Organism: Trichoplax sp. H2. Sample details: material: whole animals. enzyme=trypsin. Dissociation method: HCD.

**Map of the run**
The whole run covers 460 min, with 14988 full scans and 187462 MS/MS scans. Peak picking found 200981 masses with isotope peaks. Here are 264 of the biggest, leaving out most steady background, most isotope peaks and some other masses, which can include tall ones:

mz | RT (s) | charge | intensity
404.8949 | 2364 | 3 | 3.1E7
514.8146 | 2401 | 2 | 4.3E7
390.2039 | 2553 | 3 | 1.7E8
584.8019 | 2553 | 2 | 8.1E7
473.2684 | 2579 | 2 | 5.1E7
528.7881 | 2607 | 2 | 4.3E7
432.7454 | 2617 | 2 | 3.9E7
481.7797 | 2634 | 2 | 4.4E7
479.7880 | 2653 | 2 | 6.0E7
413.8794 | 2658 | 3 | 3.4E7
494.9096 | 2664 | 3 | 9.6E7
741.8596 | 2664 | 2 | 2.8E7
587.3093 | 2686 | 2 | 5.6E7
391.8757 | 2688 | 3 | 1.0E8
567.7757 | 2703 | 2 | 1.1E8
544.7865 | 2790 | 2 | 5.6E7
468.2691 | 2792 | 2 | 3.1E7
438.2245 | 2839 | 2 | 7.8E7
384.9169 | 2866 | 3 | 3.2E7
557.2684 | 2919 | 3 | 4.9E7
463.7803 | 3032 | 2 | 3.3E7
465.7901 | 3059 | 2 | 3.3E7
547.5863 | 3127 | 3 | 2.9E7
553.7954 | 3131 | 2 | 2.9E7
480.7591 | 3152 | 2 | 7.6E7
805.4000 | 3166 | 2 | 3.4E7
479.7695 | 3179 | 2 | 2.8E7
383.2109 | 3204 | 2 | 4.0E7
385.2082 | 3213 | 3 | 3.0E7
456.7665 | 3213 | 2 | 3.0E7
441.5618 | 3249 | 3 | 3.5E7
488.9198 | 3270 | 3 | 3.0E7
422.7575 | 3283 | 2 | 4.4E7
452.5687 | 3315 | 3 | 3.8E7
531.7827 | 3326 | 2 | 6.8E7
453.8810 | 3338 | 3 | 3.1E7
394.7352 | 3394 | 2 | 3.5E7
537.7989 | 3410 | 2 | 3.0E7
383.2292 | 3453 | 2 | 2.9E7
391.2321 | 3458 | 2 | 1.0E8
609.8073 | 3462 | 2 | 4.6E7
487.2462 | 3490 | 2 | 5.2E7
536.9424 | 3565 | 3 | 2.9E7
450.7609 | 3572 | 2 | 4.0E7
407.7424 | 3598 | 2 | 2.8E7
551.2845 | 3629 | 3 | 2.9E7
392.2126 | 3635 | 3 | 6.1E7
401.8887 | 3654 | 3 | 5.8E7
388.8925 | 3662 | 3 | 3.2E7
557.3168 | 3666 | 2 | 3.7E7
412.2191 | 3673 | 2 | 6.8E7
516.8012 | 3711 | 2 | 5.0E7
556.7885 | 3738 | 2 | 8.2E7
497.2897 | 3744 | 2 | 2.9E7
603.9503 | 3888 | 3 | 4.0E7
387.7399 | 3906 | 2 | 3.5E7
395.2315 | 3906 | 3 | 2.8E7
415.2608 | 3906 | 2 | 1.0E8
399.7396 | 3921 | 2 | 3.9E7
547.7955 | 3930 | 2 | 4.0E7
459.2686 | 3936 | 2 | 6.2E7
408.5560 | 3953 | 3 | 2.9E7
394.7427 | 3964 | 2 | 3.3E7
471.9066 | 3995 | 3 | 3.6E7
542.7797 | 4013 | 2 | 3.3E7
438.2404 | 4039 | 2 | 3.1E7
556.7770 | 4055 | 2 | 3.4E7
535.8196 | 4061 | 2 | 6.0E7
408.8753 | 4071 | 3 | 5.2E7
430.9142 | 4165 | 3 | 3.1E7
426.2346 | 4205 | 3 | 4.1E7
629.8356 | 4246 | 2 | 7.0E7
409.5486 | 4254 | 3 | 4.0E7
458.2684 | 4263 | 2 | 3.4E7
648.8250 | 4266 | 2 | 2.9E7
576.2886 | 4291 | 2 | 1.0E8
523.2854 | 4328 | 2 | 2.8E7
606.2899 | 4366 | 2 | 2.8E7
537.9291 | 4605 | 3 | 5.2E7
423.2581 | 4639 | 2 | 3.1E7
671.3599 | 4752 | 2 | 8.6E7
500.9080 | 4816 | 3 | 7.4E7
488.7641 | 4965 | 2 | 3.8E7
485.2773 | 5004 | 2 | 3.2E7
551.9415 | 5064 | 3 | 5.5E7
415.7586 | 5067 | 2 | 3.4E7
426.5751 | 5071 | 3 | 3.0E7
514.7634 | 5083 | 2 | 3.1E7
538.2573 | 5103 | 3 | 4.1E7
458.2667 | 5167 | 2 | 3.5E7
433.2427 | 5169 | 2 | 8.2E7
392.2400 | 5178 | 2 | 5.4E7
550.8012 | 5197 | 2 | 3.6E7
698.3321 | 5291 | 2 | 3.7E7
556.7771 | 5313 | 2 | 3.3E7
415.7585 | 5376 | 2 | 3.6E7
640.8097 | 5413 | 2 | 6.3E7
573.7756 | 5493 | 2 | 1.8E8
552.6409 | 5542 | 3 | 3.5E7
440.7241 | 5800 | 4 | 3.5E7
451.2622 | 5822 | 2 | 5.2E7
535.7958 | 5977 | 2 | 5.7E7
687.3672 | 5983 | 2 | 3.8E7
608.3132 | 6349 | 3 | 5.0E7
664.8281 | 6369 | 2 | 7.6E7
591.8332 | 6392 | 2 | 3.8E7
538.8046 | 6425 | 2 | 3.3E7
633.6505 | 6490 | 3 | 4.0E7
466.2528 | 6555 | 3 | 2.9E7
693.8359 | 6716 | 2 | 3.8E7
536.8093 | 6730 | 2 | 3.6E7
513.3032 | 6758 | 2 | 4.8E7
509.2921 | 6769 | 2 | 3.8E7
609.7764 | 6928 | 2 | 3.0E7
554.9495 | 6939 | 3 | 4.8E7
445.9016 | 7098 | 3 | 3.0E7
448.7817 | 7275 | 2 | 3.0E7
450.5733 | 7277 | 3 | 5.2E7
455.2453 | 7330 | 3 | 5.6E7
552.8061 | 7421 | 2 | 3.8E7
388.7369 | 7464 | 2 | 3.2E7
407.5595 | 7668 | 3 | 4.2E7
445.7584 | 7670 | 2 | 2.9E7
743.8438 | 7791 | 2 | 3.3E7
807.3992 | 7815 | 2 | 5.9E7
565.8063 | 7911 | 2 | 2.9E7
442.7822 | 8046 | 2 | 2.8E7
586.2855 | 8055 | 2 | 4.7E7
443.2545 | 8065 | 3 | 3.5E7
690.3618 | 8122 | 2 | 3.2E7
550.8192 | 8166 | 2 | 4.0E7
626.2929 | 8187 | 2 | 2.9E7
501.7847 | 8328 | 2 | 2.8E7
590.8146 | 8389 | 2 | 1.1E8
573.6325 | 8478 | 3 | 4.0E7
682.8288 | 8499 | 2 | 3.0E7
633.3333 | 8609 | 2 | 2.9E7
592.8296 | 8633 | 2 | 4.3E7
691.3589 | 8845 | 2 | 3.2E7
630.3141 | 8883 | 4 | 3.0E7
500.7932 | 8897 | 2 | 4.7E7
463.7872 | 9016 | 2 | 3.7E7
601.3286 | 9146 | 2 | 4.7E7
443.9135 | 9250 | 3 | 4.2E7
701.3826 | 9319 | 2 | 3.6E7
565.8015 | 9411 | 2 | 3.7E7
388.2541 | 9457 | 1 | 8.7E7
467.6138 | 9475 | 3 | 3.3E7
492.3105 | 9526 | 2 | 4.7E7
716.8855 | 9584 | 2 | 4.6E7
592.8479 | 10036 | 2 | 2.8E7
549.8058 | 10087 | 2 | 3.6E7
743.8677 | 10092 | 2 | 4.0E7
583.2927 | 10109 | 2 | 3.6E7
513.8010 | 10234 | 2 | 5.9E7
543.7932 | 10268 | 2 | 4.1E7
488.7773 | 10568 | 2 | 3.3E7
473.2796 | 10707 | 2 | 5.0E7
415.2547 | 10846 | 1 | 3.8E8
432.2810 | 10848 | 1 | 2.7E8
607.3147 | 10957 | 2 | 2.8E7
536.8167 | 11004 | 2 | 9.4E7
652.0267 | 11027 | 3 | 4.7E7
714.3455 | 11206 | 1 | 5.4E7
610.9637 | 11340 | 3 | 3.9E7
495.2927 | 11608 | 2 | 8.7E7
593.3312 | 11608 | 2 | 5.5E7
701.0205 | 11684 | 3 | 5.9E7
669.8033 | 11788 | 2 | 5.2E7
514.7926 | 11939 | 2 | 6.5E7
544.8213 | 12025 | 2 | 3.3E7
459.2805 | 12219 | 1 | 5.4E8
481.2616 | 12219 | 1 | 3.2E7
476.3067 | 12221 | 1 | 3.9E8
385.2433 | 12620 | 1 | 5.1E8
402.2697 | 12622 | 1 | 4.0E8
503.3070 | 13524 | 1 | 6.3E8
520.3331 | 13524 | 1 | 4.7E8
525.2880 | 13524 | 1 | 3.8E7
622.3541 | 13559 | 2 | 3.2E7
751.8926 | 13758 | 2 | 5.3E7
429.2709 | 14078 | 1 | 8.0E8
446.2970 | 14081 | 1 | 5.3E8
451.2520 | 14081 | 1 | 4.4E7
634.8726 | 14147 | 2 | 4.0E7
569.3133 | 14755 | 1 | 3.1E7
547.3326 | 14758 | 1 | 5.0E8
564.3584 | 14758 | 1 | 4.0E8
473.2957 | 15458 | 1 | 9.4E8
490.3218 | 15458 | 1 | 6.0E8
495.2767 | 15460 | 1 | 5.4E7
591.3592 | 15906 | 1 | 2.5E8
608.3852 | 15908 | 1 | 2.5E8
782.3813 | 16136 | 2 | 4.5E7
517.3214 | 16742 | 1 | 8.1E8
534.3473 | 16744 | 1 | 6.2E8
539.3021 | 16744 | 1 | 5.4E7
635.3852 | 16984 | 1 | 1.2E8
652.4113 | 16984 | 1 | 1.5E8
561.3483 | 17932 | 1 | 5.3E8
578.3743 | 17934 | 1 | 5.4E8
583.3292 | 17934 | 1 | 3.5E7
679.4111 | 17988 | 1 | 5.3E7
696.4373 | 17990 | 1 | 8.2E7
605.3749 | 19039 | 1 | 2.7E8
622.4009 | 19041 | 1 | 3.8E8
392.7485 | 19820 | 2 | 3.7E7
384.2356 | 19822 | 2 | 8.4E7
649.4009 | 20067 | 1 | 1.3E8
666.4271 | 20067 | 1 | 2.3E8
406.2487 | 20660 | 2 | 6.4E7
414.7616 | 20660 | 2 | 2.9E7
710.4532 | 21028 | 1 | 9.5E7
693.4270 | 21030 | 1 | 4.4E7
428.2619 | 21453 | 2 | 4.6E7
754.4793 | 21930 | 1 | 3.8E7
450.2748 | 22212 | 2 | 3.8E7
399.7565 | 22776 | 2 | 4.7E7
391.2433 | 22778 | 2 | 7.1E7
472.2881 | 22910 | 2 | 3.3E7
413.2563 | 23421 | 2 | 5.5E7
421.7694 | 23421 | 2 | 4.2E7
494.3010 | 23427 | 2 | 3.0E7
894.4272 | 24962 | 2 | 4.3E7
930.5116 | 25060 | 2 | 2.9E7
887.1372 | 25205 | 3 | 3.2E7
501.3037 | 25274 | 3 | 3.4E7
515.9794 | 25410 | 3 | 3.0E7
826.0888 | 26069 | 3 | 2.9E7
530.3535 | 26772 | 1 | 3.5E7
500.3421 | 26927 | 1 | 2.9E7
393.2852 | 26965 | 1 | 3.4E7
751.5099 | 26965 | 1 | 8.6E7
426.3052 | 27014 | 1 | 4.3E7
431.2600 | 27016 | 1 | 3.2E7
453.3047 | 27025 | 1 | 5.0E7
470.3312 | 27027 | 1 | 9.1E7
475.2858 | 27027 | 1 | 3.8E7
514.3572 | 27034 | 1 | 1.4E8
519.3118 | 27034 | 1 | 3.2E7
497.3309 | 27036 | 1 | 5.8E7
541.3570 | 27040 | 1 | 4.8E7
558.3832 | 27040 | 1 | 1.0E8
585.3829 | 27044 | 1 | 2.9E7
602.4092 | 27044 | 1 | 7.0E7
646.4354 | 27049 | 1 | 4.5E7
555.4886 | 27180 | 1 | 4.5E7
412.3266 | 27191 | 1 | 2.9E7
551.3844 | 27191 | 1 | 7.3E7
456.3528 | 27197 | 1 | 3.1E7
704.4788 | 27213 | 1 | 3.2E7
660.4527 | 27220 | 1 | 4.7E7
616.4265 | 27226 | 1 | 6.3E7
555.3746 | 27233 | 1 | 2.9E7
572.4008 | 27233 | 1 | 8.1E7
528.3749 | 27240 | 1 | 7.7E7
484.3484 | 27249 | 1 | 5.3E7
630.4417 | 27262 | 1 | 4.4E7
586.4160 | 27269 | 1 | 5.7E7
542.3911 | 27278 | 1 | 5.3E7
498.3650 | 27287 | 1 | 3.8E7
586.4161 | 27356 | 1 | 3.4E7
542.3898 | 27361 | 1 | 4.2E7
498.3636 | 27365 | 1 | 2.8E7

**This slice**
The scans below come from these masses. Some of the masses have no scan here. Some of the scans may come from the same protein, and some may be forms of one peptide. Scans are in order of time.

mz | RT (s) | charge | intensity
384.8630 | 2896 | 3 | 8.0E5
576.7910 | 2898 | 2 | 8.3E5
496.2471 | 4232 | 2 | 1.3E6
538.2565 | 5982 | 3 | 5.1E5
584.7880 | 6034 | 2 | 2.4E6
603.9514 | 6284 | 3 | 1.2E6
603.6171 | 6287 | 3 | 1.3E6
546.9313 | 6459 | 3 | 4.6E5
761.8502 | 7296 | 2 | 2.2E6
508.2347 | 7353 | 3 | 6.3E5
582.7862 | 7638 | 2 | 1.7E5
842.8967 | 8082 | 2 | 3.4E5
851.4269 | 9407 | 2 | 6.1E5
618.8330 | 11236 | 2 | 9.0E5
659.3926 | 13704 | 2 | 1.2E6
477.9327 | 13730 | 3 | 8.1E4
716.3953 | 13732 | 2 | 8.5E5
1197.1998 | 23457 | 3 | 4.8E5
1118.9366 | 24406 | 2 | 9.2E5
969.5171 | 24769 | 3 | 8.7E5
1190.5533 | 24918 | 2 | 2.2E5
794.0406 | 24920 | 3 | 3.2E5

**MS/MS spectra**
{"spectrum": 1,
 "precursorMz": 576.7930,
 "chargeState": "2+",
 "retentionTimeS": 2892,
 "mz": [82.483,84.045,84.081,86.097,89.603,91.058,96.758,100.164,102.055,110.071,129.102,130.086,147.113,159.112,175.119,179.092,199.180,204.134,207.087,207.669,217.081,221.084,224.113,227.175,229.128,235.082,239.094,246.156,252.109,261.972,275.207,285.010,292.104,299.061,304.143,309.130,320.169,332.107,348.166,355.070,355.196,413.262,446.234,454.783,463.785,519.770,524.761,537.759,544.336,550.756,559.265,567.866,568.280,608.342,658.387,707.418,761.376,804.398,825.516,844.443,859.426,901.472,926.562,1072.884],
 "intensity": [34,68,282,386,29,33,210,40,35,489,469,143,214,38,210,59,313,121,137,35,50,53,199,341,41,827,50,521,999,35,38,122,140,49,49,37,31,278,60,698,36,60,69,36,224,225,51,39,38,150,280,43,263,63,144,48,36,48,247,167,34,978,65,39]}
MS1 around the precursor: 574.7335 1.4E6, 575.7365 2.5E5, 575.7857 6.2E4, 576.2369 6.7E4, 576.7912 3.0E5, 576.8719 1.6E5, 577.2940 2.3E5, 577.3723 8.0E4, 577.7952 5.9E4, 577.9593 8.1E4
Interpretation: NHGGEVLAEAR
Match confidence: 99%
Protein: hydroxymethylbilane synthase (TRIADDRAFT_56012, B3RTQ8, Trichoplax adhaerens)
Ions assigned: 84.045 = immonium E-H2O; 86.097 = immonium L/I; 102.055 = immonium E; 110.071 = immonium H; 175.119 = y(1); 224.113 = a(2); 229.128 = y(2)-NH3; 235.082 = b(2)-NH3; 239.094 = b(5)-H2O^2; 246.156 = y(2); 252.109 = b(2); 292.104 = b(3)-NH3; 309.130 = b(3); 446.234 = y(4); 519.770 = y(10)^2; 568.280 = p-NH3^2; 658.387 = y(6); 901.472 = y(9)

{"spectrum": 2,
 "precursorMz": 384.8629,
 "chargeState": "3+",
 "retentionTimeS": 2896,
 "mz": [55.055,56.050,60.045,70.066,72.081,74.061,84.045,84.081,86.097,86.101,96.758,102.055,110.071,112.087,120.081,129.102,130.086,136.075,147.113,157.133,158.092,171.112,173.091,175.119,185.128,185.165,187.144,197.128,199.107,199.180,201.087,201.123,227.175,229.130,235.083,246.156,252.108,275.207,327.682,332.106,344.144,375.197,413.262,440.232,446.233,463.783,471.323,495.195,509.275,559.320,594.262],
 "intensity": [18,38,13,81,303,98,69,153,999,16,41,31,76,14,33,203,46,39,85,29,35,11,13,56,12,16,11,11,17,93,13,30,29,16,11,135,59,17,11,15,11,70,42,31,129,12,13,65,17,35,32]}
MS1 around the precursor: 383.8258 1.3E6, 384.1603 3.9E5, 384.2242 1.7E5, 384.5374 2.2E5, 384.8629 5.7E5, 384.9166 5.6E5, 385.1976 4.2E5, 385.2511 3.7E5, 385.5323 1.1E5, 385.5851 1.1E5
Same neutral mass as scan 1, at another charge and at about the same time. Shared peaks include that scan's b(2), y(1), y(2) and y(4).
Interpretation: NHGGEVLAEAR
Match confidence: 99%
Protein: hydroxymethylbilane synthase (TRIADDRAFT_56012, B3RTQ8, Trichoplax adhaerens)
Ions assigned: 72.081 = immonium V; 84.045 = immonium E-H2O; 86.097 = immonium L/I; 102.055 = immonium E; 110.071 = immonium H; 112.087 = immonium R-NH3; 157.133 = int. LA-CO; 158.092 = y(1)-NH3; 173.091 = int. AE-CO; 175.119 = y(1); 185.128 = int. LA; 201.087 = int. AE; 229.130 = y(2)-NH3; 235.083 = b(2)-NH3; 246.156 = y(2); 252.108 = b(2); 375.197 = y(3); 446.233 = y(4); 495.195 = b(5); 559.320 = y(5); 594.262 = b(6)

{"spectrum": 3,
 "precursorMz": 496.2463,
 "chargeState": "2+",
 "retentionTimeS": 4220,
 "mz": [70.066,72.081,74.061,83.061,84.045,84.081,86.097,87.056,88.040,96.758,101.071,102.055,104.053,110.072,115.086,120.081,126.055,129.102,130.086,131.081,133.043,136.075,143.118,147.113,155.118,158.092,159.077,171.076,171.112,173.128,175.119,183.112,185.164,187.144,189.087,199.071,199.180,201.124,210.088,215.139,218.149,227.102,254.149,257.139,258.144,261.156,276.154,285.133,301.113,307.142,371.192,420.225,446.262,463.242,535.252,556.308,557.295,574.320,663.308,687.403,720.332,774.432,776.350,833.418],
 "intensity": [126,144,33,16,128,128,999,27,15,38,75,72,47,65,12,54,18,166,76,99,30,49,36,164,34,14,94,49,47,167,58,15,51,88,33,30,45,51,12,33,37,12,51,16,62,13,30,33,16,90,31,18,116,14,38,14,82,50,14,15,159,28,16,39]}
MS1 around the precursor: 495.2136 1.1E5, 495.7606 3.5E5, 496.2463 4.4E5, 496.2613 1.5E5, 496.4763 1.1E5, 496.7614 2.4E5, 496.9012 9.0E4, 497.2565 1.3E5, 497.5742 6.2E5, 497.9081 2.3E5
Interpretation: ASLGQDLC[Carbamidomethyl]K
Match confidence: 99%
Protein: 6-phosphogluconolactonase (TRIADDRAFT_23609, B3RVC2, Trichoplax adhaerens)
Ions assigned: 84.045 = immonium Q-NH3; 84.081 = immonium K-NH3; 86.097 = immonium L/I; 88.040 = immonium D; 101.071 = immonium Q; 129.102 = y(1)-H2O; 130.086 = y(1)-NH3; 131.081 = a(2); 133.043 = immonium C(cam); 143.118 = int. LG-CO; 147.113 = y(1); 159.077 = b(2); 171.112 = int. LG; 173.128 = int. SL-CO; 183.112 = int. SL-H2O; 201.124 = int. SL; 254.149 = b(3)-H2O; 258.144 = int. SLG; 301.113 = int. GQD; 307.142 = y(2); 420.225 = y(3); 535.252 = y(4); 663.308 = y(5); 720.332 = y(6); 833.418 = y(7)

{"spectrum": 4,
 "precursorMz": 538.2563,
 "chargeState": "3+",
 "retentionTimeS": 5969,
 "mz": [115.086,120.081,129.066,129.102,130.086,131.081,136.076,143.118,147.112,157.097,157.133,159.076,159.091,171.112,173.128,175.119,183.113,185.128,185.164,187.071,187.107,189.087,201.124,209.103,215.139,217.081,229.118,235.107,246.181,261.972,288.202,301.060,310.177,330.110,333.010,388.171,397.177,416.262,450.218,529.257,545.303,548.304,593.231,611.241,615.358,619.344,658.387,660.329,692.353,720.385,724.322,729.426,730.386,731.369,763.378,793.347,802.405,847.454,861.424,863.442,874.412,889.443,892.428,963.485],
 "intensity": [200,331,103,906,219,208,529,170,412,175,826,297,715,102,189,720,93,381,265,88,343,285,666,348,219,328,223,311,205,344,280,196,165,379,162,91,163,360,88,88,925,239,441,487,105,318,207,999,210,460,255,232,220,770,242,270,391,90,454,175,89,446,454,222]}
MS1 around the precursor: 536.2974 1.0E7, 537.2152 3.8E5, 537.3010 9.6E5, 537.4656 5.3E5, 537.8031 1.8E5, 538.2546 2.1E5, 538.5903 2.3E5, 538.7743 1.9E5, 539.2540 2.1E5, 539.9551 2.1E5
Interpretation: not identified

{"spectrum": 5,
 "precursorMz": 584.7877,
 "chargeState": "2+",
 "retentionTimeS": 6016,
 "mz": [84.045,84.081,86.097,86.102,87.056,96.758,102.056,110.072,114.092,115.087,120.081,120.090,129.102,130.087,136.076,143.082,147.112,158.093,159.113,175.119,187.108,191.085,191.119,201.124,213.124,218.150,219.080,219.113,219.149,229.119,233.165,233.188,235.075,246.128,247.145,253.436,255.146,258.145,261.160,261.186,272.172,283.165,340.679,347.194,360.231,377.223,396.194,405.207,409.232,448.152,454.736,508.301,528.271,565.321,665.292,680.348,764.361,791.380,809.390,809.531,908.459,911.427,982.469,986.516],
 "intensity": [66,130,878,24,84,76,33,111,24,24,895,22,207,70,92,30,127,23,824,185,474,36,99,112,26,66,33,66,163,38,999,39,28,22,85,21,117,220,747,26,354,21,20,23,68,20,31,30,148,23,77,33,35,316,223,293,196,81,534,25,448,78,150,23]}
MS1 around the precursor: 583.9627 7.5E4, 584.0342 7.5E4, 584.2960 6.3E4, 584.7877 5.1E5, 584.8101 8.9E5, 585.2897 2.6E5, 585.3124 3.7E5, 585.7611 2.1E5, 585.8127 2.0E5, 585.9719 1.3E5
Interpretation: SVAFVC[Carbamidomethyl]TGEAK
Match confidence: 99%
Protein: 6-phosphogluconolactonase (TRIADDRAFT_23609, B3RVC2, Trichoplax adhaerens)
Ions assigned: 84.045 = immonium E-H2O; 84.081 = immonium K-NH3; 102.056 = immonium E; 120.081 = immonium F; 129.102 = y(1)-H2O; 130.087 = y(1)-NH3; 147.112 = y(1); 159.113 = a(2); 187.108 = b(2); 201.124 = y(2)-NH3; 218.150 = y(2); 258.145 = b(3); 347.194 = y(3); 448.152 = int. C[Carbamidomethyl]TGE; 665.292 = y(6); 764.361 = y(7); 911.427 = y(8); 982.469 = y(9)
Likely co-fragmented peptide: LFVEDGVHPR/2 at m/z 584.81, with 175.119 = y(1); 261.160 = b(2); 272.172 = y(2); 360.231 = b(3); 409.232 = y(3); 508.301 = y(4); 565.321 = y(5); 680.348 = y(6); 809.390 = y(7); 908.459 = y(8)

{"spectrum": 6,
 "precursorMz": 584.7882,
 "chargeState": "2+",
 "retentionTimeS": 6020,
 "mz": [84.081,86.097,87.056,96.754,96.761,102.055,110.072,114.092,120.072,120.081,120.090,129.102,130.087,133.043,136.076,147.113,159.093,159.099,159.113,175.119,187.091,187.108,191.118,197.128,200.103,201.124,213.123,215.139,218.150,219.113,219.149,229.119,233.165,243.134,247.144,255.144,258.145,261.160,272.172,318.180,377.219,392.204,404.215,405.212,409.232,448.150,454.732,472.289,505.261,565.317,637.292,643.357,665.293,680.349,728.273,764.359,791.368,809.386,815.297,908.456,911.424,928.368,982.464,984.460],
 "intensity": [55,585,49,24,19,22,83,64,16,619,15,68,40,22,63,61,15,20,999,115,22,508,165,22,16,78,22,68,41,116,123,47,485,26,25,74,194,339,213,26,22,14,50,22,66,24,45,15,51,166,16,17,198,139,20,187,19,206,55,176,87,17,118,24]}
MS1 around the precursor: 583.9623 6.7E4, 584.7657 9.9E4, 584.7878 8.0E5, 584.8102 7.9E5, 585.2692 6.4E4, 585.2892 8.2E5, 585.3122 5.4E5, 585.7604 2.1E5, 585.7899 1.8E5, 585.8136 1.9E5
The same precursor as scan 5 and at about the same time. The peaks in common include scan 5's b(2), b(3), y(1), y(2), y(6), y(7), y(8) and y(9).
Interpretation: SVAFVC[Carbamidomethyl]TGEAK
Match confidence: 99%
Protein: 6-phosphogluconolactonase (TRIADDRAFT_23609, B3RVC2, Trichoplax adhaerens)
Ions assigned: 84.081 = immonium K-NH3; 102.055 = immonium E; 120.081 = immonium F; 129.102 = y(1)-H2O; 130.087 = y(1)-NH3; 133.043 = immonium C(cam); 147.113 = y(1); 159.113 = a(2); 187.108 = b(2); 191.118 = int. AF-CO; 201.124 = y(2)-NH3; 218.150 = y(2); 219.113 = int. AF; 219.149 = int. FV-CO; 247.144 = int. FV; 258.145 = b(3); 318.180 = int. VAF; 377.219 = a(4); 404.215 = y(4); 405.212 = b(4); 448.150 = int. C[Carbamidomethyl]TGE; 505.261 = y(5); 665.293 = y(6); 764.359 = y(7); 911.424 = y(8); 982.464 = y(9)
Likely co-fragmented peptide: LFVEDGVHPR/2 at m/z 584.81, with 175.119 = y(1); 261.160 = b(2); 272.172 = y(2); 409.232 = y(3); 565.317 = y(5); 680.349 = y(6); 809.386 = y(7); 908.456 = y(8)

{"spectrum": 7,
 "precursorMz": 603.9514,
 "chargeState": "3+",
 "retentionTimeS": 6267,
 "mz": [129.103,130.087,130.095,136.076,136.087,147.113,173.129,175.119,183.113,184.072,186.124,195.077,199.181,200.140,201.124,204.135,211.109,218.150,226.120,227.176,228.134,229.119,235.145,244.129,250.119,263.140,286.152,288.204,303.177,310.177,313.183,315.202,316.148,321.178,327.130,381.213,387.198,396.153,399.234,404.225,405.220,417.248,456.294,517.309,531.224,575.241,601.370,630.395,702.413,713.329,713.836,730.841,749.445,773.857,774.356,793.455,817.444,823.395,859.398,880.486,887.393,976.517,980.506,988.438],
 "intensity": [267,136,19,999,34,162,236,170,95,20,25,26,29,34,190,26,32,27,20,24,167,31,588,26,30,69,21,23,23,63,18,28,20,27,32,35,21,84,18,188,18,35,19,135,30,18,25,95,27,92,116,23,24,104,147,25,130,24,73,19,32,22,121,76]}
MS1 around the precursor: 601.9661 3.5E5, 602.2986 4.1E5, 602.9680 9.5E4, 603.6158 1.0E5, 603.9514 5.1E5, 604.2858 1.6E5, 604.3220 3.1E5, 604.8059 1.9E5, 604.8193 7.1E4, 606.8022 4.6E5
Interpretation: YVSLDDKESNYNAYK via the M+1 peak
Match confidence: 99%
Protein: 6-phosphogluconolactonase (TRIADDRAFT_23609, B3RVC2, Trichoplax adhaerens)
Ions assigned: 129.103 = y(1)-H2O; 130.087 = y(1)-NH3; 136.076 = immonium Y; 147.113 = y(1); 173.129 = int. SL-CO; 183.113 = int. SL-H2O; 201.124 = int. SL; 229.119 = int. LD; 235.145 = a(2); 244.129 = int. DK; 263.140 = b(2); 310.177 = y(2); 381.213 = y(3); 773.857 = y(13)^2; 774.356 = y(13)^2 iso1; 823.395 = y(14)^2; 859.398 = y(7); 988.438 = y(8)

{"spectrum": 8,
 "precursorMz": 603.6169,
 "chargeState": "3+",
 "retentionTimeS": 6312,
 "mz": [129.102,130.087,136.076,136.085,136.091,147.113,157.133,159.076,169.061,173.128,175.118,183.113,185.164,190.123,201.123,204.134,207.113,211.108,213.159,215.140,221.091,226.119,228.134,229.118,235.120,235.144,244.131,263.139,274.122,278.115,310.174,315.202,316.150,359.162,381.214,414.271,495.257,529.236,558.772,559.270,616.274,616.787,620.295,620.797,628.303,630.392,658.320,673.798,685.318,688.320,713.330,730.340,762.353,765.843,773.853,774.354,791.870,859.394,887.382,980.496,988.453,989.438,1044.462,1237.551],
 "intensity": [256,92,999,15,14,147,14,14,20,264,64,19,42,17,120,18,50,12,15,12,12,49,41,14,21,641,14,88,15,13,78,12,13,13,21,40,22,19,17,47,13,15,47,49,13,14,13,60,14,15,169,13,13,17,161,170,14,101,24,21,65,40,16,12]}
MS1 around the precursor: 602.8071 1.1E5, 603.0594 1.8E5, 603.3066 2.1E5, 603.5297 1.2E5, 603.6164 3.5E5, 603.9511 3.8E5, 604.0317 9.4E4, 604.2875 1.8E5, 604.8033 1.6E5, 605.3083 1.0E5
Interpretation: YVSLDDKESNYNAYK
Match confidence: 99%
Protein: 6-phosphogluconolactonase (TRIADDRAFT_23609, B3RVC2, Trichoplax adhaerens)
Ions assigned: 129.102 = y(1)-H2O; 130.087 = y(1)-NH3; 136.076 = immonium Y; 147.113 = y(1); 173.128 = int. SL-CO; 183.113 = int. SL-H2O; 201.123 = int. SL; 229.118 = int. LD; 235.144 = a(2); 244.131 = int. DK; 263.139 = b(2); 278.115 = int. NY; 310.174 = y(2); 316.150 = int. SLD; 381.214 = y(3); 495.257 = y(4); 558.772 = y(9)^2; 658.320 = y(5); 673.798 = y(11)^2; 730.340 = y(12)^2; 773.853 = y(13)^2; 774.354 = y(13)^2 iso1; 859.394 = y(7)

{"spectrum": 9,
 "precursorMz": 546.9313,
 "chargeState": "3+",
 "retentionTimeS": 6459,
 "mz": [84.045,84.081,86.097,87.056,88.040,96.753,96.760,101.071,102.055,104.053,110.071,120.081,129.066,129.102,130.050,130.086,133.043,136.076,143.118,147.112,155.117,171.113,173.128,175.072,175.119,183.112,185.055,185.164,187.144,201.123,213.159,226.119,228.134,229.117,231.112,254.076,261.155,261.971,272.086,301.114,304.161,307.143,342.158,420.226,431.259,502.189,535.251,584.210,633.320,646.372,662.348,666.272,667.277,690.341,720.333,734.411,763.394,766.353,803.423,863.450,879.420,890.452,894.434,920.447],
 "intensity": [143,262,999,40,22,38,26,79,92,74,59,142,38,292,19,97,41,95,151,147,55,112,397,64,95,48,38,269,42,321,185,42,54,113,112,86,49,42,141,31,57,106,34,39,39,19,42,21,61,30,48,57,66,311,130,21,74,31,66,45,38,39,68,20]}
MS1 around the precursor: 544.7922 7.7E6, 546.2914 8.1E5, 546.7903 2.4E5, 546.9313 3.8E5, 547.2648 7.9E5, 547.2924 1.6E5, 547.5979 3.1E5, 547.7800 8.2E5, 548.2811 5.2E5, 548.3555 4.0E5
Against scan 3, the neutral mass is about 647.29 Da heavier. Shared peaks include scan 3's y(1), y(2), y(3), y(4) and y(6).
Interpretation: QFEDKASLGQDLC[Carbamidomethyl]K
Match confidence: 90%
Protein: 6-phosphogluconolactonase (TRIADDRAFT_23609, B3RVC2, Trichoplax adhaerens)
Ions assigned: 84.045 = immonium E-H2O; 84.081 = immonium K-NH3; 86.097 = immonium L/I; 88.040 = immonium D; 101.071 = a(1); 102.055 = immonium E; 120.081 = immonium F; 129.102 = y(1)-H2O; 130.086 = y(1)-NH3; 133.043 = immonium C(cam); 147.112 = y(1); 301.114 = int. GQD; 307.143 = y(2); 420.226 = y(3); 502.189 = b(4)-H2O; 535.251 = y(4); 720.333 = y(6); 920.447 = y(8)

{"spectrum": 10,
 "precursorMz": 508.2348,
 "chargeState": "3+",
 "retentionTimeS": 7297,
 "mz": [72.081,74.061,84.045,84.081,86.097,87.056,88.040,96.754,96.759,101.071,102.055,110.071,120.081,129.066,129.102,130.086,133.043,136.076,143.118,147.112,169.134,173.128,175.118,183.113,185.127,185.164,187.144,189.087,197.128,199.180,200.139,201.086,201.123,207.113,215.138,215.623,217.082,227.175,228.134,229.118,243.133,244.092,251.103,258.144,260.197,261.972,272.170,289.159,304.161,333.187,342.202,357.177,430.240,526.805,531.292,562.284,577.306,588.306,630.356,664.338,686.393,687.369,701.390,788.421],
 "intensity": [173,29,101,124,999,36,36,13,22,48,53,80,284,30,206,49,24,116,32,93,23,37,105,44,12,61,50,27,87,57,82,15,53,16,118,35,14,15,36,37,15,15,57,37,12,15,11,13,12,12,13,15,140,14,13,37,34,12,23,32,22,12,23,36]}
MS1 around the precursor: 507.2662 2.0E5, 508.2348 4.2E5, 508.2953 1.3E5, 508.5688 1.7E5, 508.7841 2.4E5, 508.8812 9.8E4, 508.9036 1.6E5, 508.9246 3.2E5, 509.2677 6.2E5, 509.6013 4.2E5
Interpretation: IIC[Carbamidomethyl]DNDQSFPSAR
Match confidence: 95%
Protein: 6-phosphogluconolactonase (TRIADDRAFT_23609, B3RVC2, Trichoplax adhaerens)
Ions assigned: 84.045 = immonium Q-NH3; 86.097 = immonium L/I; 87.056 = immonium N; 88.040 = immonium D; 101.071 = immonium Q; 120.081 = immonium F; 133.043 = immonium C(cam); 175.118 = y(1); 199.180 = a(2); 207.113 = y(4)-NH3^2; 215.623 = y(4)^2; 227.175 = b(2); 244.092 = int. DQ; 289.159 = y(5)^2; 333.187 = y(3); 430.240 = y(4); 577.306 = y(5); 664.338 = y(6)

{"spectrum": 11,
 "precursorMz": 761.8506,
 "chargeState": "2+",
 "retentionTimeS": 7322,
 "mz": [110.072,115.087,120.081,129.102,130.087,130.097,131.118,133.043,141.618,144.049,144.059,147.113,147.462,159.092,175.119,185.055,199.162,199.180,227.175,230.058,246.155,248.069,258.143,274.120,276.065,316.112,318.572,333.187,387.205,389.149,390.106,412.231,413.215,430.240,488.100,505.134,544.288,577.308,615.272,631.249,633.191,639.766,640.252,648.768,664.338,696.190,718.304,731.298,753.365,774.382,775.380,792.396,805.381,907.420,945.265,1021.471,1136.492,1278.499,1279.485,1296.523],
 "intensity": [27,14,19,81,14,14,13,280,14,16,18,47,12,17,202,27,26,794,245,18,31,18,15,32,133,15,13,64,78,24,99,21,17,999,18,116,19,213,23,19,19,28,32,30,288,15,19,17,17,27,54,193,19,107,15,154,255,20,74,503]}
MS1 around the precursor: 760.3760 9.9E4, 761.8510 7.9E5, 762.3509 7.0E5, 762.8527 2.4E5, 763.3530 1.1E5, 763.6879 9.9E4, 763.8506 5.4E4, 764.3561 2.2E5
The same neutral mass as scan 10, in a different charge state and at about the same time. Shared peaks include that scan's b(2), y(1), y(3), y(4), y(5) and y(6).
Interpretation: IIC[Carbamidomethyl]DNDQSFPSAR
Match confidence: 99%
Protein: 6-phosphogluconolactonase (TRIADDRAFT_23609, B3RVC2, Trichoplax adhaerens)
Ions assigned: 120.081 = immonium F; 133.043 = immonium C(cam); 175.119 = y(1); 199.180 = a(2); 227.175 = b(2); 246.155 = y(2); 248.069 = int. C[Carbamidomethyl]D-CO; 274.120 = int. IC[Carbamidomethyl]; 276.065 = int. C[Carbamidomethyl]D; 333.187 = y(3); 387.205 = b(3); 389.149 = int. IC[Carbamidomethyl]D; 390.106 = int. C[Carbamidomethyl]DN; 412.231 = y(4)-H2O; 413.215 = y(4)-NH3; 430.240 = y(4); 505.134 = int. C[Carbamidomethyl]DND; 577.308 = y(5); 639.766 = y(11)-H2O^2; 640.252 = y(11)-NH3^2; 648.768 = y(11)^2; 664.338 = y(6); 731.298 = b(6); 774.382 = y(7)-H2O; 792.396 = y(7); 907.420 = y(8); 1021.471 = y(9); 1136.492 = y(10); 1279.485 = y(11)-NH3; 1296.523 = y(11)

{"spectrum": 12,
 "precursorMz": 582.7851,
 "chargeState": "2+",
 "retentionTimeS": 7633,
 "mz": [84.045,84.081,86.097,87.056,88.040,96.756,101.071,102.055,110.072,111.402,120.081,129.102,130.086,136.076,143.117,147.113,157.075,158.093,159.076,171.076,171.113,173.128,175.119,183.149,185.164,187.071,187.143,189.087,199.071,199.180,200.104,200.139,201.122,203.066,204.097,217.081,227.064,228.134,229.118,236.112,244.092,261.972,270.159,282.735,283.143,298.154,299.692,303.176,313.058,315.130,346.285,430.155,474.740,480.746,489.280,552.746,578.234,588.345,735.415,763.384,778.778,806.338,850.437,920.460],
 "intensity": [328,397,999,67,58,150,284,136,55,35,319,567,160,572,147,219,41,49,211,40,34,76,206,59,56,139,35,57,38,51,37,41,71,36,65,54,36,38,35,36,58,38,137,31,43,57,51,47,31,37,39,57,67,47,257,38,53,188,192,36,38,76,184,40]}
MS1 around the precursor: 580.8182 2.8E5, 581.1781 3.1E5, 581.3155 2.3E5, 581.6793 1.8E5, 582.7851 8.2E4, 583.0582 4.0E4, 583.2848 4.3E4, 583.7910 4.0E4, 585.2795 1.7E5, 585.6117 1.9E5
Interpretation: DAQDFVSVQR
Match confidence: 99%
Protein: PH domain-containing protein (TRIADDRAFT_57658, B3S023, Trichoplax adhaerens)
Ions assigned: 84.045 = immonium Q-NH3; 88.040 = a(1); 101.071 = immonium Q; 120.081 = immonium F; 158.093 = y(1)-NH3; 159.076 = a(2); 175.119 = y(1); 187.071 = b(2); 303.176 = y(2); 315.130 = b(3); 430.155 = b(4); 480.746 = y(8)-H2O^2; 489.280 = y(4); 588.345 = y(5); 735.415 = y(6); 850.437 = y(7)

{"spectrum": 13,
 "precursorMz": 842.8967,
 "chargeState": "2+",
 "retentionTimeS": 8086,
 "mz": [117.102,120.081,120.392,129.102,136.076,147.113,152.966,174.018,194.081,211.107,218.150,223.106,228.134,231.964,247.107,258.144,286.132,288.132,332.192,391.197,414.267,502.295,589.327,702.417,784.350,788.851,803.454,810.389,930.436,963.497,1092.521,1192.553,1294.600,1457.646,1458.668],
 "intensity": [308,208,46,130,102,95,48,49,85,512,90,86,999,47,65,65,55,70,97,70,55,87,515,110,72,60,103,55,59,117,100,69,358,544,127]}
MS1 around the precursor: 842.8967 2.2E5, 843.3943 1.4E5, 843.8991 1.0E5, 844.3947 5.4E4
Interpretation: VQYSDEC[Carbamidomethyl]TISGLNAK
Match confidence: 99%
Protein: hydroxymethylbilane synthase (TRIADDRAFT_56012, B3RTQ8, Trichoplax adhaerens)
Ions assigned: 129.102 = y(1)-H2O; 136.076 = immonium Y; 147.113 = y(1); 211.107 = b(2)-NH3; 218.150 = y(2); 228.134 = b(2); 258.144 = int. ISG; 332.192 = y(3); 391.197 = b(3); 502.295 = y(5); 589.327 = y(6); 702.417 = y(7); 784.350 = y(14)-H2O^2; 803.454 = y(8); 963.497 = y(9); 1092.521 = y(10); 1294.600 = y(12); 1457.646 = y(13)

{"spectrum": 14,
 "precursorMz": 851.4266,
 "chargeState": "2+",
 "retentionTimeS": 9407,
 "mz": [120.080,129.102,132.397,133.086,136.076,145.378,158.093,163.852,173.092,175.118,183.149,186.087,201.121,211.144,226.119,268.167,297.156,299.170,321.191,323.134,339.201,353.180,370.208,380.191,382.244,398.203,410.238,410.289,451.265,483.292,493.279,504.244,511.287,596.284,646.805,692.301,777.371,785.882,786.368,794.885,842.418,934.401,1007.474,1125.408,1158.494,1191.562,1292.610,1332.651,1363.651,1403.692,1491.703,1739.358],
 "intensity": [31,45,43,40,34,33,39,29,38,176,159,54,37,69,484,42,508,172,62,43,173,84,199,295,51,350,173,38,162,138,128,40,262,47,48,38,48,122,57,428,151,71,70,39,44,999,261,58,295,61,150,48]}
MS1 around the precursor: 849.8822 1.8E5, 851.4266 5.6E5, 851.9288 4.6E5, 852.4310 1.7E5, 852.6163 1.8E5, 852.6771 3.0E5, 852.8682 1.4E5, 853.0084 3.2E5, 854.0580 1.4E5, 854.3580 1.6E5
Interpretation: IPQATPSPDTQDYIR
Match confidence: 99%
Protein: ER membrane protein complex subunit 10 (TRIADDRAFT_59427, B3S5P3, Trichoplax adhaerens)
Ions assigned: 136.076 = immonium Y; 158.093 = y(1)-NH3; 173.092 = int. AT; 175.118 = y(1); 183.149 = a(2); 211.144 = b(2); 226.119 = int. PQ; 297.156 = int. PQA; 321.191 = b(3)-H2O; 339.201 = b(3); 382.244 = a(4); 398.203 = int. PQAT; 410.238 = b(4); 451.265 = y(3); 483.292 = a(5); 493.279 = b(5)-H2O; 504.244 = y(8)^2; 511.287 = b(5); 596.284 = y(10)^2; 646.805 = y(11)^2; 785.882 = y(14)-H2O^2; 786.368 = y(14)-NH3^2; 794.885 = y(14)^2; 842.418 = p-H2O^2; 1007.474 = y(8); 1191.562 = y(10); 1292.610 = y(11); 1363.651 = y(12); 1491.703 = y(13)

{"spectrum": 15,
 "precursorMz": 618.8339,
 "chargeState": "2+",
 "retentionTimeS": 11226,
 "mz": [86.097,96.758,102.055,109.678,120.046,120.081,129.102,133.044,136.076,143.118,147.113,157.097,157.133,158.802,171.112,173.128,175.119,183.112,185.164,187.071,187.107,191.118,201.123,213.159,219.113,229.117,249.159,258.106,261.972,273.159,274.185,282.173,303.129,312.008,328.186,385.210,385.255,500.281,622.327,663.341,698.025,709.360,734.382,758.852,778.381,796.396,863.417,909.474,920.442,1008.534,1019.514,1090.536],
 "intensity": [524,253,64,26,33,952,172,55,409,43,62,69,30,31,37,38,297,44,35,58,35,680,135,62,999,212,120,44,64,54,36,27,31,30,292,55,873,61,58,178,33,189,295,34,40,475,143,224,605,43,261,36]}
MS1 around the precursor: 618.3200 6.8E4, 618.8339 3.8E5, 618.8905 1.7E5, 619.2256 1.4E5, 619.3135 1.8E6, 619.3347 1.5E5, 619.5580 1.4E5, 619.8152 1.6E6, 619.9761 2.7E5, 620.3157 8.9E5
Interpretation: LDVLSSGGGLYR
Match confidence: 99%
Protein: ER membrane protein complex subunit 10 (TRIADDRAFT_59427, B3S5P3, Trichoplax adhaerens)
Ions assigned: 86.097 = immonium L/I; 136.076 = immonium Y; 175.119 = y(1); 201.123 = a(2); 229.117 = b(2); 328.186 = b(3); 622.327 = y(6); 709.360 = y(7); 778.381 = y(8)-H2O; 796.396 = y(8); 909.474 = y(9); 1008.534 = y(10)

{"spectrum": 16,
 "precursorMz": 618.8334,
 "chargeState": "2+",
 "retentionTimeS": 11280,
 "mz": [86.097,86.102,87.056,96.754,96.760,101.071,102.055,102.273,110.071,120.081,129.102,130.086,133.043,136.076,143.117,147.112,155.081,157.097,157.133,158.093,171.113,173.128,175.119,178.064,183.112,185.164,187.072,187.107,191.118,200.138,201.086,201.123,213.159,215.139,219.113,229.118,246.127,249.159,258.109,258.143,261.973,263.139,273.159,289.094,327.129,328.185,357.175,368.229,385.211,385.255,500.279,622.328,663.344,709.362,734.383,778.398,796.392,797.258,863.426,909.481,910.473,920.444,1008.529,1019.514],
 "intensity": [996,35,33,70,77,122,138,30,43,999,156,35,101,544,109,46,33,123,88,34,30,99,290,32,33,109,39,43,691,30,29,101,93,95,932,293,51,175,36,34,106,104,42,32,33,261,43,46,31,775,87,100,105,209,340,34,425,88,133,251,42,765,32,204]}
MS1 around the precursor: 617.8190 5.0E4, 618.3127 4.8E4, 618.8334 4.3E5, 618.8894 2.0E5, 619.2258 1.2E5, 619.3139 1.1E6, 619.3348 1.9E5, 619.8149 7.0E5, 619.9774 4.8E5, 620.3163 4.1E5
Same precursor as scan 15. Recurring here: that scan's b(2), b(3), y(1), y(6), y(7), y(8) and y(9).
Interpretation: LDVLSSGGGLYR
Match confidence: 99%
Protein: ER membrane protein complex subunit 10 (TRIADDRAFT_59427, B3S5P3, Trichoplax adhaerens)
Ions assigned: 86.097 = immonium L/I; 136.076 = immonium Y; 158.093 = y(1)-NH3; 175.119 = y(1); 201.123 = a(2); 229.118 = b(2); 328.185 = b(3); 622.328 = y(6); 709.362 = y(7); 796.392 = y(8); 909.481 = y(9)

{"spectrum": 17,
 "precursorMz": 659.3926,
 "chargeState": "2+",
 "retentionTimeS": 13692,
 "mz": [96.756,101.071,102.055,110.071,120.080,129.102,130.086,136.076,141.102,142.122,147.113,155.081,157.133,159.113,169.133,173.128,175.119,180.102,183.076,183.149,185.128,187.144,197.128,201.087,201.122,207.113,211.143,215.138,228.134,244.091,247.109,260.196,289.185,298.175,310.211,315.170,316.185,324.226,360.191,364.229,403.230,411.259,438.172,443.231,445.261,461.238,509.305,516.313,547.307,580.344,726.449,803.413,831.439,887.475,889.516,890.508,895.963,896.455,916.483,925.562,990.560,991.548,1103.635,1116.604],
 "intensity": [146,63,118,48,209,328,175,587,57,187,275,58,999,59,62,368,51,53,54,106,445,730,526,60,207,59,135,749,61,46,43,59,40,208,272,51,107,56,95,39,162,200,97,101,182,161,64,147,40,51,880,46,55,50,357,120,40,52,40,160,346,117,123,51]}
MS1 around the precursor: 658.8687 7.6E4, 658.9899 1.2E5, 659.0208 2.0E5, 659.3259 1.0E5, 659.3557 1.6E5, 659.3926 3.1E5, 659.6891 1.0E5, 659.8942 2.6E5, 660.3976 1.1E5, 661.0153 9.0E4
Interpretation: ITLTYPIINAAK
Match confidence: 99%
Protein: 6-phosphogluconolactonase (TRIADDRAFT_23609, B3RVC2, Trichoplax adhaerens)
Ions assigned: 129.102 = y(1)-H2O; 130.086 = y(1)-NH3; 136.076 = immonium Y; 147.113 = y(1); 183.149 = int. PI-CO; 187.144 = a(2); 197.128 = b(2)-H2O; 201.122 = y(2)-NH3; 211.143 = int. PI; 215.138 = b(2); 228.134 = int. IN; 289.185 = y(3); 298.175 = int. TLT-H2O; 310.211 = b(3)-H2O; 316.185 = int. TLT; 324.226 = int. PII; 403.230 = y(4); 411.259 = b(4)-H2O; 445.261 = y(8)^2; 509.305 = int. PIINA; 516.313 = y(5); 580.344 = int. PIINAA; 726.449 = y(7); 889.516 = y(8); 990.560 = y(9); 1103.635 = y(10)

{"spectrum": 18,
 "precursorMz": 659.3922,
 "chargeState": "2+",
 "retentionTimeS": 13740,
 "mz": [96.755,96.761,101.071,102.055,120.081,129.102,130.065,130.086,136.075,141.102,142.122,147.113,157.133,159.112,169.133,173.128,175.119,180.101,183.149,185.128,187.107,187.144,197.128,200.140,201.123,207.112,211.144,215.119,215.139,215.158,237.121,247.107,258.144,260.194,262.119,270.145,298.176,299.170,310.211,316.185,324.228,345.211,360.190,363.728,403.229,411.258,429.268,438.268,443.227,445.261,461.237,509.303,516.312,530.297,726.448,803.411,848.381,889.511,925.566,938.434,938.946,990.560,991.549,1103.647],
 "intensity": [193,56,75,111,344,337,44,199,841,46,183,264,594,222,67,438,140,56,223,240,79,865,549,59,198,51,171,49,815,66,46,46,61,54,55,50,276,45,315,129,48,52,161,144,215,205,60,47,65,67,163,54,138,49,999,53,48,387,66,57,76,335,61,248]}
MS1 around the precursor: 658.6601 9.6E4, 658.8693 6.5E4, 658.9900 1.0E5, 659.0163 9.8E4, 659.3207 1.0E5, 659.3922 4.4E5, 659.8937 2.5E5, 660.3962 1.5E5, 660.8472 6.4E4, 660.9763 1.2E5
Same precursor as scan 17. Shared peaks include scan 17's y(1), y(4), y(5), y(7), y(8), y(8)^2, y(9) and y(10).
Interpretation: ITLTYPIINAAK
Match confidence: 99%
Protein: 6-phosphogluconolactonase (TRIADDRAFT_23609, B3RVC2, Trichoplax adhaerens)
Ions assigned: 129.102 = y(1)-H2O; 130.086 = y(1)-NH3; 136.075 = immonium Y; 147.113 = y(1); 183.149 = int. PI-CO; 187.144 = a(2); 197.128 = b(2)-H2O; 200.140 = y(2)-H2O; 201.123 = y(2)-NH3; 211.144 = int. PI; 215.139 = b(2); 298.176 = int. TLT-H2O; 299.170 = int. INA; 310.211 = b(3)-H2O; 316.185 = int. TLT; 324.228 = int. PII; 363.728 = y(7)^2; 403.229 = y(4); 411.258 = b(4)-H2O; 429.268 = b(4); 438.268 = int. PIIN; 445.261 = y(8)^2; 509.303 = int. PIINA; 516.312 = y(5); 726.448 = y(7); 889.511 = y(8); 990.560 = y(9); 1103.647 = y(10)

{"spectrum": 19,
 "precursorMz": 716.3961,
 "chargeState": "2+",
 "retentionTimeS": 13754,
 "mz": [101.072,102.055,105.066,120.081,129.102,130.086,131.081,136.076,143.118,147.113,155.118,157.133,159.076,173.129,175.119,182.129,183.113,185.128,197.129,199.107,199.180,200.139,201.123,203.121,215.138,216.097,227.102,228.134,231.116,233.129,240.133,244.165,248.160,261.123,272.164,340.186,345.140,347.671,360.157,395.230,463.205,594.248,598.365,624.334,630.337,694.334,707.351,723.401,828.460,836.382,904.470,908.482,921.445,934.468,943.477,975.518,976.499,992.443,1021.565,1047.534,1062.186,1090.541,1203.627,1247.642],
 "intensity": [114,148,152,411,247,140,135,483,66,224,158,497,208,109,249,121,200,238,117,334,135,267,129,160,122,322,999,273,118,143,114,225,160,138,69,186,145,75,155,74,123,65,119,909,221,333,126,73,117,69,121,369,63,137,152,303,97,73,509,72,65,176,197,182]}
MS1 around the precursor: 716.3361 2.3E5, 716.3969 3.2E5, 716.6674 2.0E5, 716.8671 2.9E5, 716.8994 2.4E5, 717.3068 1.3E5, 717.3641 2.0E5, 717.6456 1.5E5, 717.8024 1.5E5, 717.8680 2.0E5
Interpretation: ALPEIGQTNLFTK
Match confidence: 99%
Protein: hydroxymethylbilane synthase (TRIADDRAFT_56012, B3RTQ8, Trichoplax adhaerens)
Ions assigned: 101.072 = immonium Q; 102.055 = immonium E; 120.081 = immonium F; 129.102 = y(1)-H2O; 130.086 = y(1)-NH3; 147.113 = y(1); 157.133 = a(2); 185.128 = b(2); 248.160 = y(2); 340.186 = int. LPE; 395.230 = y(3); 624.334 = y(11)^2; 723.401 = y(6); 908.482 = y(8); 1021.565 = y(9)

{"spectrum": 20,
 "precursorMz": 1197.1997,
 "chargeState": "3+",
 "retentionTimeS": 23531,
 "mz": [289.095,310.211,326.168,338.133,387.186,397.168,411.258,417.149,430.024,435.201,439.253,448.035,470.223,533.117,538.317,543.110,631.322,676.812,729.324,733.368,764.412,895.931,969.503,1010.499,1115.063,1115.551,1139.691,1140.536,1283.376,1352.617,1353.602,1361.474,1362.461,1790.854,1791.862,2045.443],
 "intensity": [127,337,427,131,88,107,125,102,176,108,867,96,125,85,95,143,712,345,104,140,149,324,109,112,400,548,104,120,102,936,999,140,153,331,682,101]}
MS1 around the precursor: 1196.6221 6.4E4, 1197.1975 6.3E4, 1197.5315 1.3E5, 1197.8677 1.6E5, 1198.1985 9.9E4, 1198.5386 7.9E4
Interpretation: unassigned

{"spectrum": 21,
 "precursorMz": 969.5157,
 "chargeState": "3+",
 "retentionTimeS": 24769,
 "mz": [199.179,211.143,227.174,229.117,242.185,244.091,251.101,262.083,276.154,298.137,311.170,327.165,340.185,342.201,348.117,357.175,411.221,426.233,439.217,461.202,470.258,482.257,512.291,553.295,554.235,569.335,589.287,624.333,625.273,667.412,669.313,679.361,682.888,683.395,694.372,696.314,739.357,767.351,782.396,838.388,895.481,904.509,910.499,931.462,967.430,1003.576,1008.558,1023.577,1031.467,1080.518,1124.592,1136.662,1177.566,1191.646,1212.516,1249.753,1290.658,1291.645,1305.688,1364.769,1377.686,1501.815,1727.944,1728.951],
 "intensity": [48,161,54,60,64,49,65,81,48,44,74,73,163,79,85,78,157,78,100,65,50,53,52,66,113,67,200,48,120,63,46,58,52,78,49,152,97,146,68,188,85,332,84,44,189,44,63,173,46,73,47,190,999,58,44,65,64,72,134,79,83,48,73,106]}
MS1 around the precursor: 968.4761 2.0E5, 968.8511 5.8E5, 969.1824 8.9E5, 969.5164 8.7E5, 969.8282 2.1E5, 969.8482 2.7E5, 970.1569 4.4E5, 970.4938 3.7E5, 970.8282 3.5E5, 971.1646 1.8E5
Interpretation: KLPTQVGGEIILDYSLPLEAAAADYEK via the M+2 peak
Match confidence: 99%
Protein: 6-phosphogluconolactonase (TRIADDRAFT_23609, B3RVC2, Trichoplax adhaerens)
Ions assigned: 199.179 = int. II-CO; 211.143 = int. LP; 227.174 = int. II; 229.117 = int. LD; 242.185 = b(2); 244.091 = int. GGE; 251.101 = int. YS; 276.154 = y(2); 327.165 = int. PTQ; 340.185 = int. PLE; 342.201 = int. ILD; 357.175 = int. GGEI; 411.221 = int. PLEA; 426.233 = int. PTQV; 439.217 = y(3); 482.257 = int. PLEAA; 512.291 = b(10)^2; 553.295 = int. PLEAAA; 554.235 = y(4); 589.287 = y(11)^2; 625.273 = y(5); 667.412 = b(6); 682.888 = b(13)^2; 683.395 = b(13)^2 iso1; 696.314 = y(6); 767.351 = y(7); 838.388 = y(8); 910.499 = b(9); 967.430 = y(9); 1023.577 = b(10); 1080.518 = y(10); 1136.662 = b(11); 1177.566 = y(11); 1249.753 = b(12); 1290.658 = y(12); 1364.769 = b(13); 1377.686 = y(13); 1727.944 = b(16); 1728.951 = b(16) iso1

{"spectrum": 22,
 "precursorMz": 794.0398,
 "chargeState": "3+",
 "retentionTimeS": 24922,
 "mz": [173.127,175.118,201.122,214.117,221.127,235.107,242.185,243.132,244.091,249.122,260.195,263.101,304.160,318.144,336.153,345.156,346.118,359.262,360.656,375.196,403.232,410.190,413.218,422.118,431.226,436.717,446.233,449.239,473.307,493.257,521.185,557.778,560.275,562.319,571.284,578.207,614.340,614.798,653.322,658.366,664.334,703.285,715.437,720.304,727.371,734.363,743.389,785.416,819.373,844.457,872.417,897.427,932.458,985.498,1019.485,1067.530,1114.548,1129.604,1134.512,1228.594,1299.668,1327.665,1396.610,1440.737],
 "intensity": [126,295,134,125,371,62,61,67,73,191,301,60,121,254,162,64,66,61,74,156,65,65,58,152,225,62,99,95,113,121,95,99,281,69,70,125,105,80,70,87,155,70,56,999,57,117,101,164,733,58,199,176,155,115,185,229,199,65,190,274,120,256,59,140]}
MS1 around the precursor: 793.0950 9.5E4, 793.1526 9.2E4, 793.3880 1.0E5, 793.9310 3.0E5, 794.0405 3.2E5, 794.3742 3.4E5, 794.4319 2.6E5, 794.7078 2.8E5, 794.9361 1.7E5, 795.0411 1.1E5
Interpretation: TFSLISAYTDFDSLVC[Carbamidomethyl]NAAER
Match confidence: 99%
Protein: hydroxymethylbilane synthase (TRIADDRAFT_56012, B3RTQ8, Trichoplax adhaerens)
Ions assigned: 173.127 = int. SL-CO; 175.118 = y(1); 201.122 = int. SL; 221.127 = a(2); 235.107 = int. FS; 249.122 = b(2); 263.101 = int. DF; 304.160 = y(2); 318.144 = b(3)-H2O; 336.153 = b(3); 346.118 = int. C[Carbamidomethyl]NA; 360.656 = y(6)^2; 375.196 = y(3); 410.190 = y(7)^2; 431.226 = b(4)-H2O; 446.233 = y(4); 449.239 = b(4); 560.275 = y(5); 562.319 = b(5); 703.285 = y(6)-NH3; 720.304 = y(6); 819.373 = y(7); 932.458 = y(8); 1019.485 = y(9); 1134.512 = y(10); 1396.610 = y(12)
Likely co-fragmented peptide: RVNMIEELENVLK/2 at m/z 793.93, with 260.195 = y(2); 359.262 = y(3); 473.307 = y(4); 614.340 = b(5); 1114.548 = b(9); 1228.594 = b(10); 1327.665 = b(11); 1440.737 = b(12)

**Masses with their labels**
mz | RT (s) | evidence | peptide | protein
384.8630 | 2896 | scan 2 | NHGGEVLAEAR | hydroxymethylbilane synthase (B3RTQ8)
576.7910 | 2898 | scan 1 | NHGGEVLAEAR | hydroxymethylbilane synthase (B3RTQ8)
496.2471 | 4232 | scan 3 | ASLGQDLC[Carbamidomethyl]K | 6-phosphogluconolactonase (B3RVC2)
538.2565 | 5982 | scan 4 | unknown | -
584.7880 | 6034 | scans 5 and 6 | SVAFVC[Carbamidomethyl]TGEAK | 6-phosphogluconolactonase (B3RVC2)
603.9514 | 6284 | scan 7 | YVSLDDKESNYNAYK via the M+1 peak | 6-phosphogluconolactonase (B3RVC2)
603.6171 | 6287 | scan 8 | YVSLDDKESNYNAYK | 6-phosphogluconolactonase (B3RVC2)
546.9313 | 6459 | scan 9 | QFEDKASLGQDLC[Carbamidomethyl]K | 6-phosphogluconolactonase (B3RVC2)
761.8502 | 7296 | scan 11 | IIC[Carbamidomethyl]DNDQSFPSAR | 6-phosphogluconolactonase (B3RVC2)
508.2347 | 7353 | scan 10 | IIC[Carbamidomethyl]DNDQSFPSAR | 6-phosphogluconolactonase (B3RVC2)
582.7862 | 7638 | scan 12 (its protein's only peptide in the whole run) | DAQDFVSVQR | PH domain-containing protein (B3S023) (rests on one peptide)
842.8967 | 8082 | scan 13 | VQYSDEC[Carbamidomethyl]TISGLNAK | hydroxymethylbilane synthase (B3RTQ8)
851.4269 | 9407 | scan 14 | IPQATPSPDTQDYIR | ER membrane protein complex subunit 10 (B3S5P3)
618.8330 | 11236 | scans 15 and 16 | LDVLSSGGGLYR | ER membrane protein complex subunit 10 (B3S5P3)
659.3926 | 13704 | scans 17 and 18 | ITLTYPIINAAK | 6-phosphogluconolactonase (B3RVC2)
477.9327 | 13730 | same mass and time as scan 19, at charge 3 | ALPEIGQTNLFTK | hydroxymethylbilane synthase (B3RTQ8)
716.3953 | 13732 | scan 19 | ALPEIGQTNLFTK | hydroxymethylbilane synthase (B3RTQ8)
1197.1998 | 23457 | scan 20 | unknown | -
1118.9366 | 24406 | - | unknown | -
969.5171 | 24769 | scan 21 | KLPTQVGGEIILDYSLPLEAAAADYEK via the M+2 peak | 6-phosphogluconolactonase (B3RVC2)
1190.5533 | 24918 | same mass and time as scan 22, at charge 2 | TFSLISAYTDFDSLVC[Carbamidomethyl]NAAER | hydroxymethylbilane synthase (B3RTQ8)
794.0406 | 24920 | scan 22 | TFSLISAYTDFDSLVC[Carbamidomethyl]NAAER | hydroxymethylbilane synthase (B3RTQ8)

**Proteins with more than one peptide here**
- Scans 1, 2, 13, 19 and 22: 4 peptides of hydroxymethylbilane synthase (TRIADDRAFT_56012, B3RTQ8, Trichoplax adhaerens). These scans cover residues 55-67, 182-202, 242-256 and 296-306 of its 314 residues.
- Scans 3, 5, 6, 7, 8, 9, 10, 11, 17, 18 and 21: 7 peptides of 6-phosphogluconolactonase (TRIADDRAFT_23609, B3RVC2, Trichoplax adhaerens). These scans cover residues 6-19, 71-85, 91-117, 175-197 and 204-216 of its 237 residues.
- Scans 14, 15 and 16: 2 peptides of ER membrane protein complex subunit 10 (TRIADDRAFT_59427, B3S5P3, Trichoplax adhaerens). These scans cover residues 73-84 and 162-176 of its 237 residues.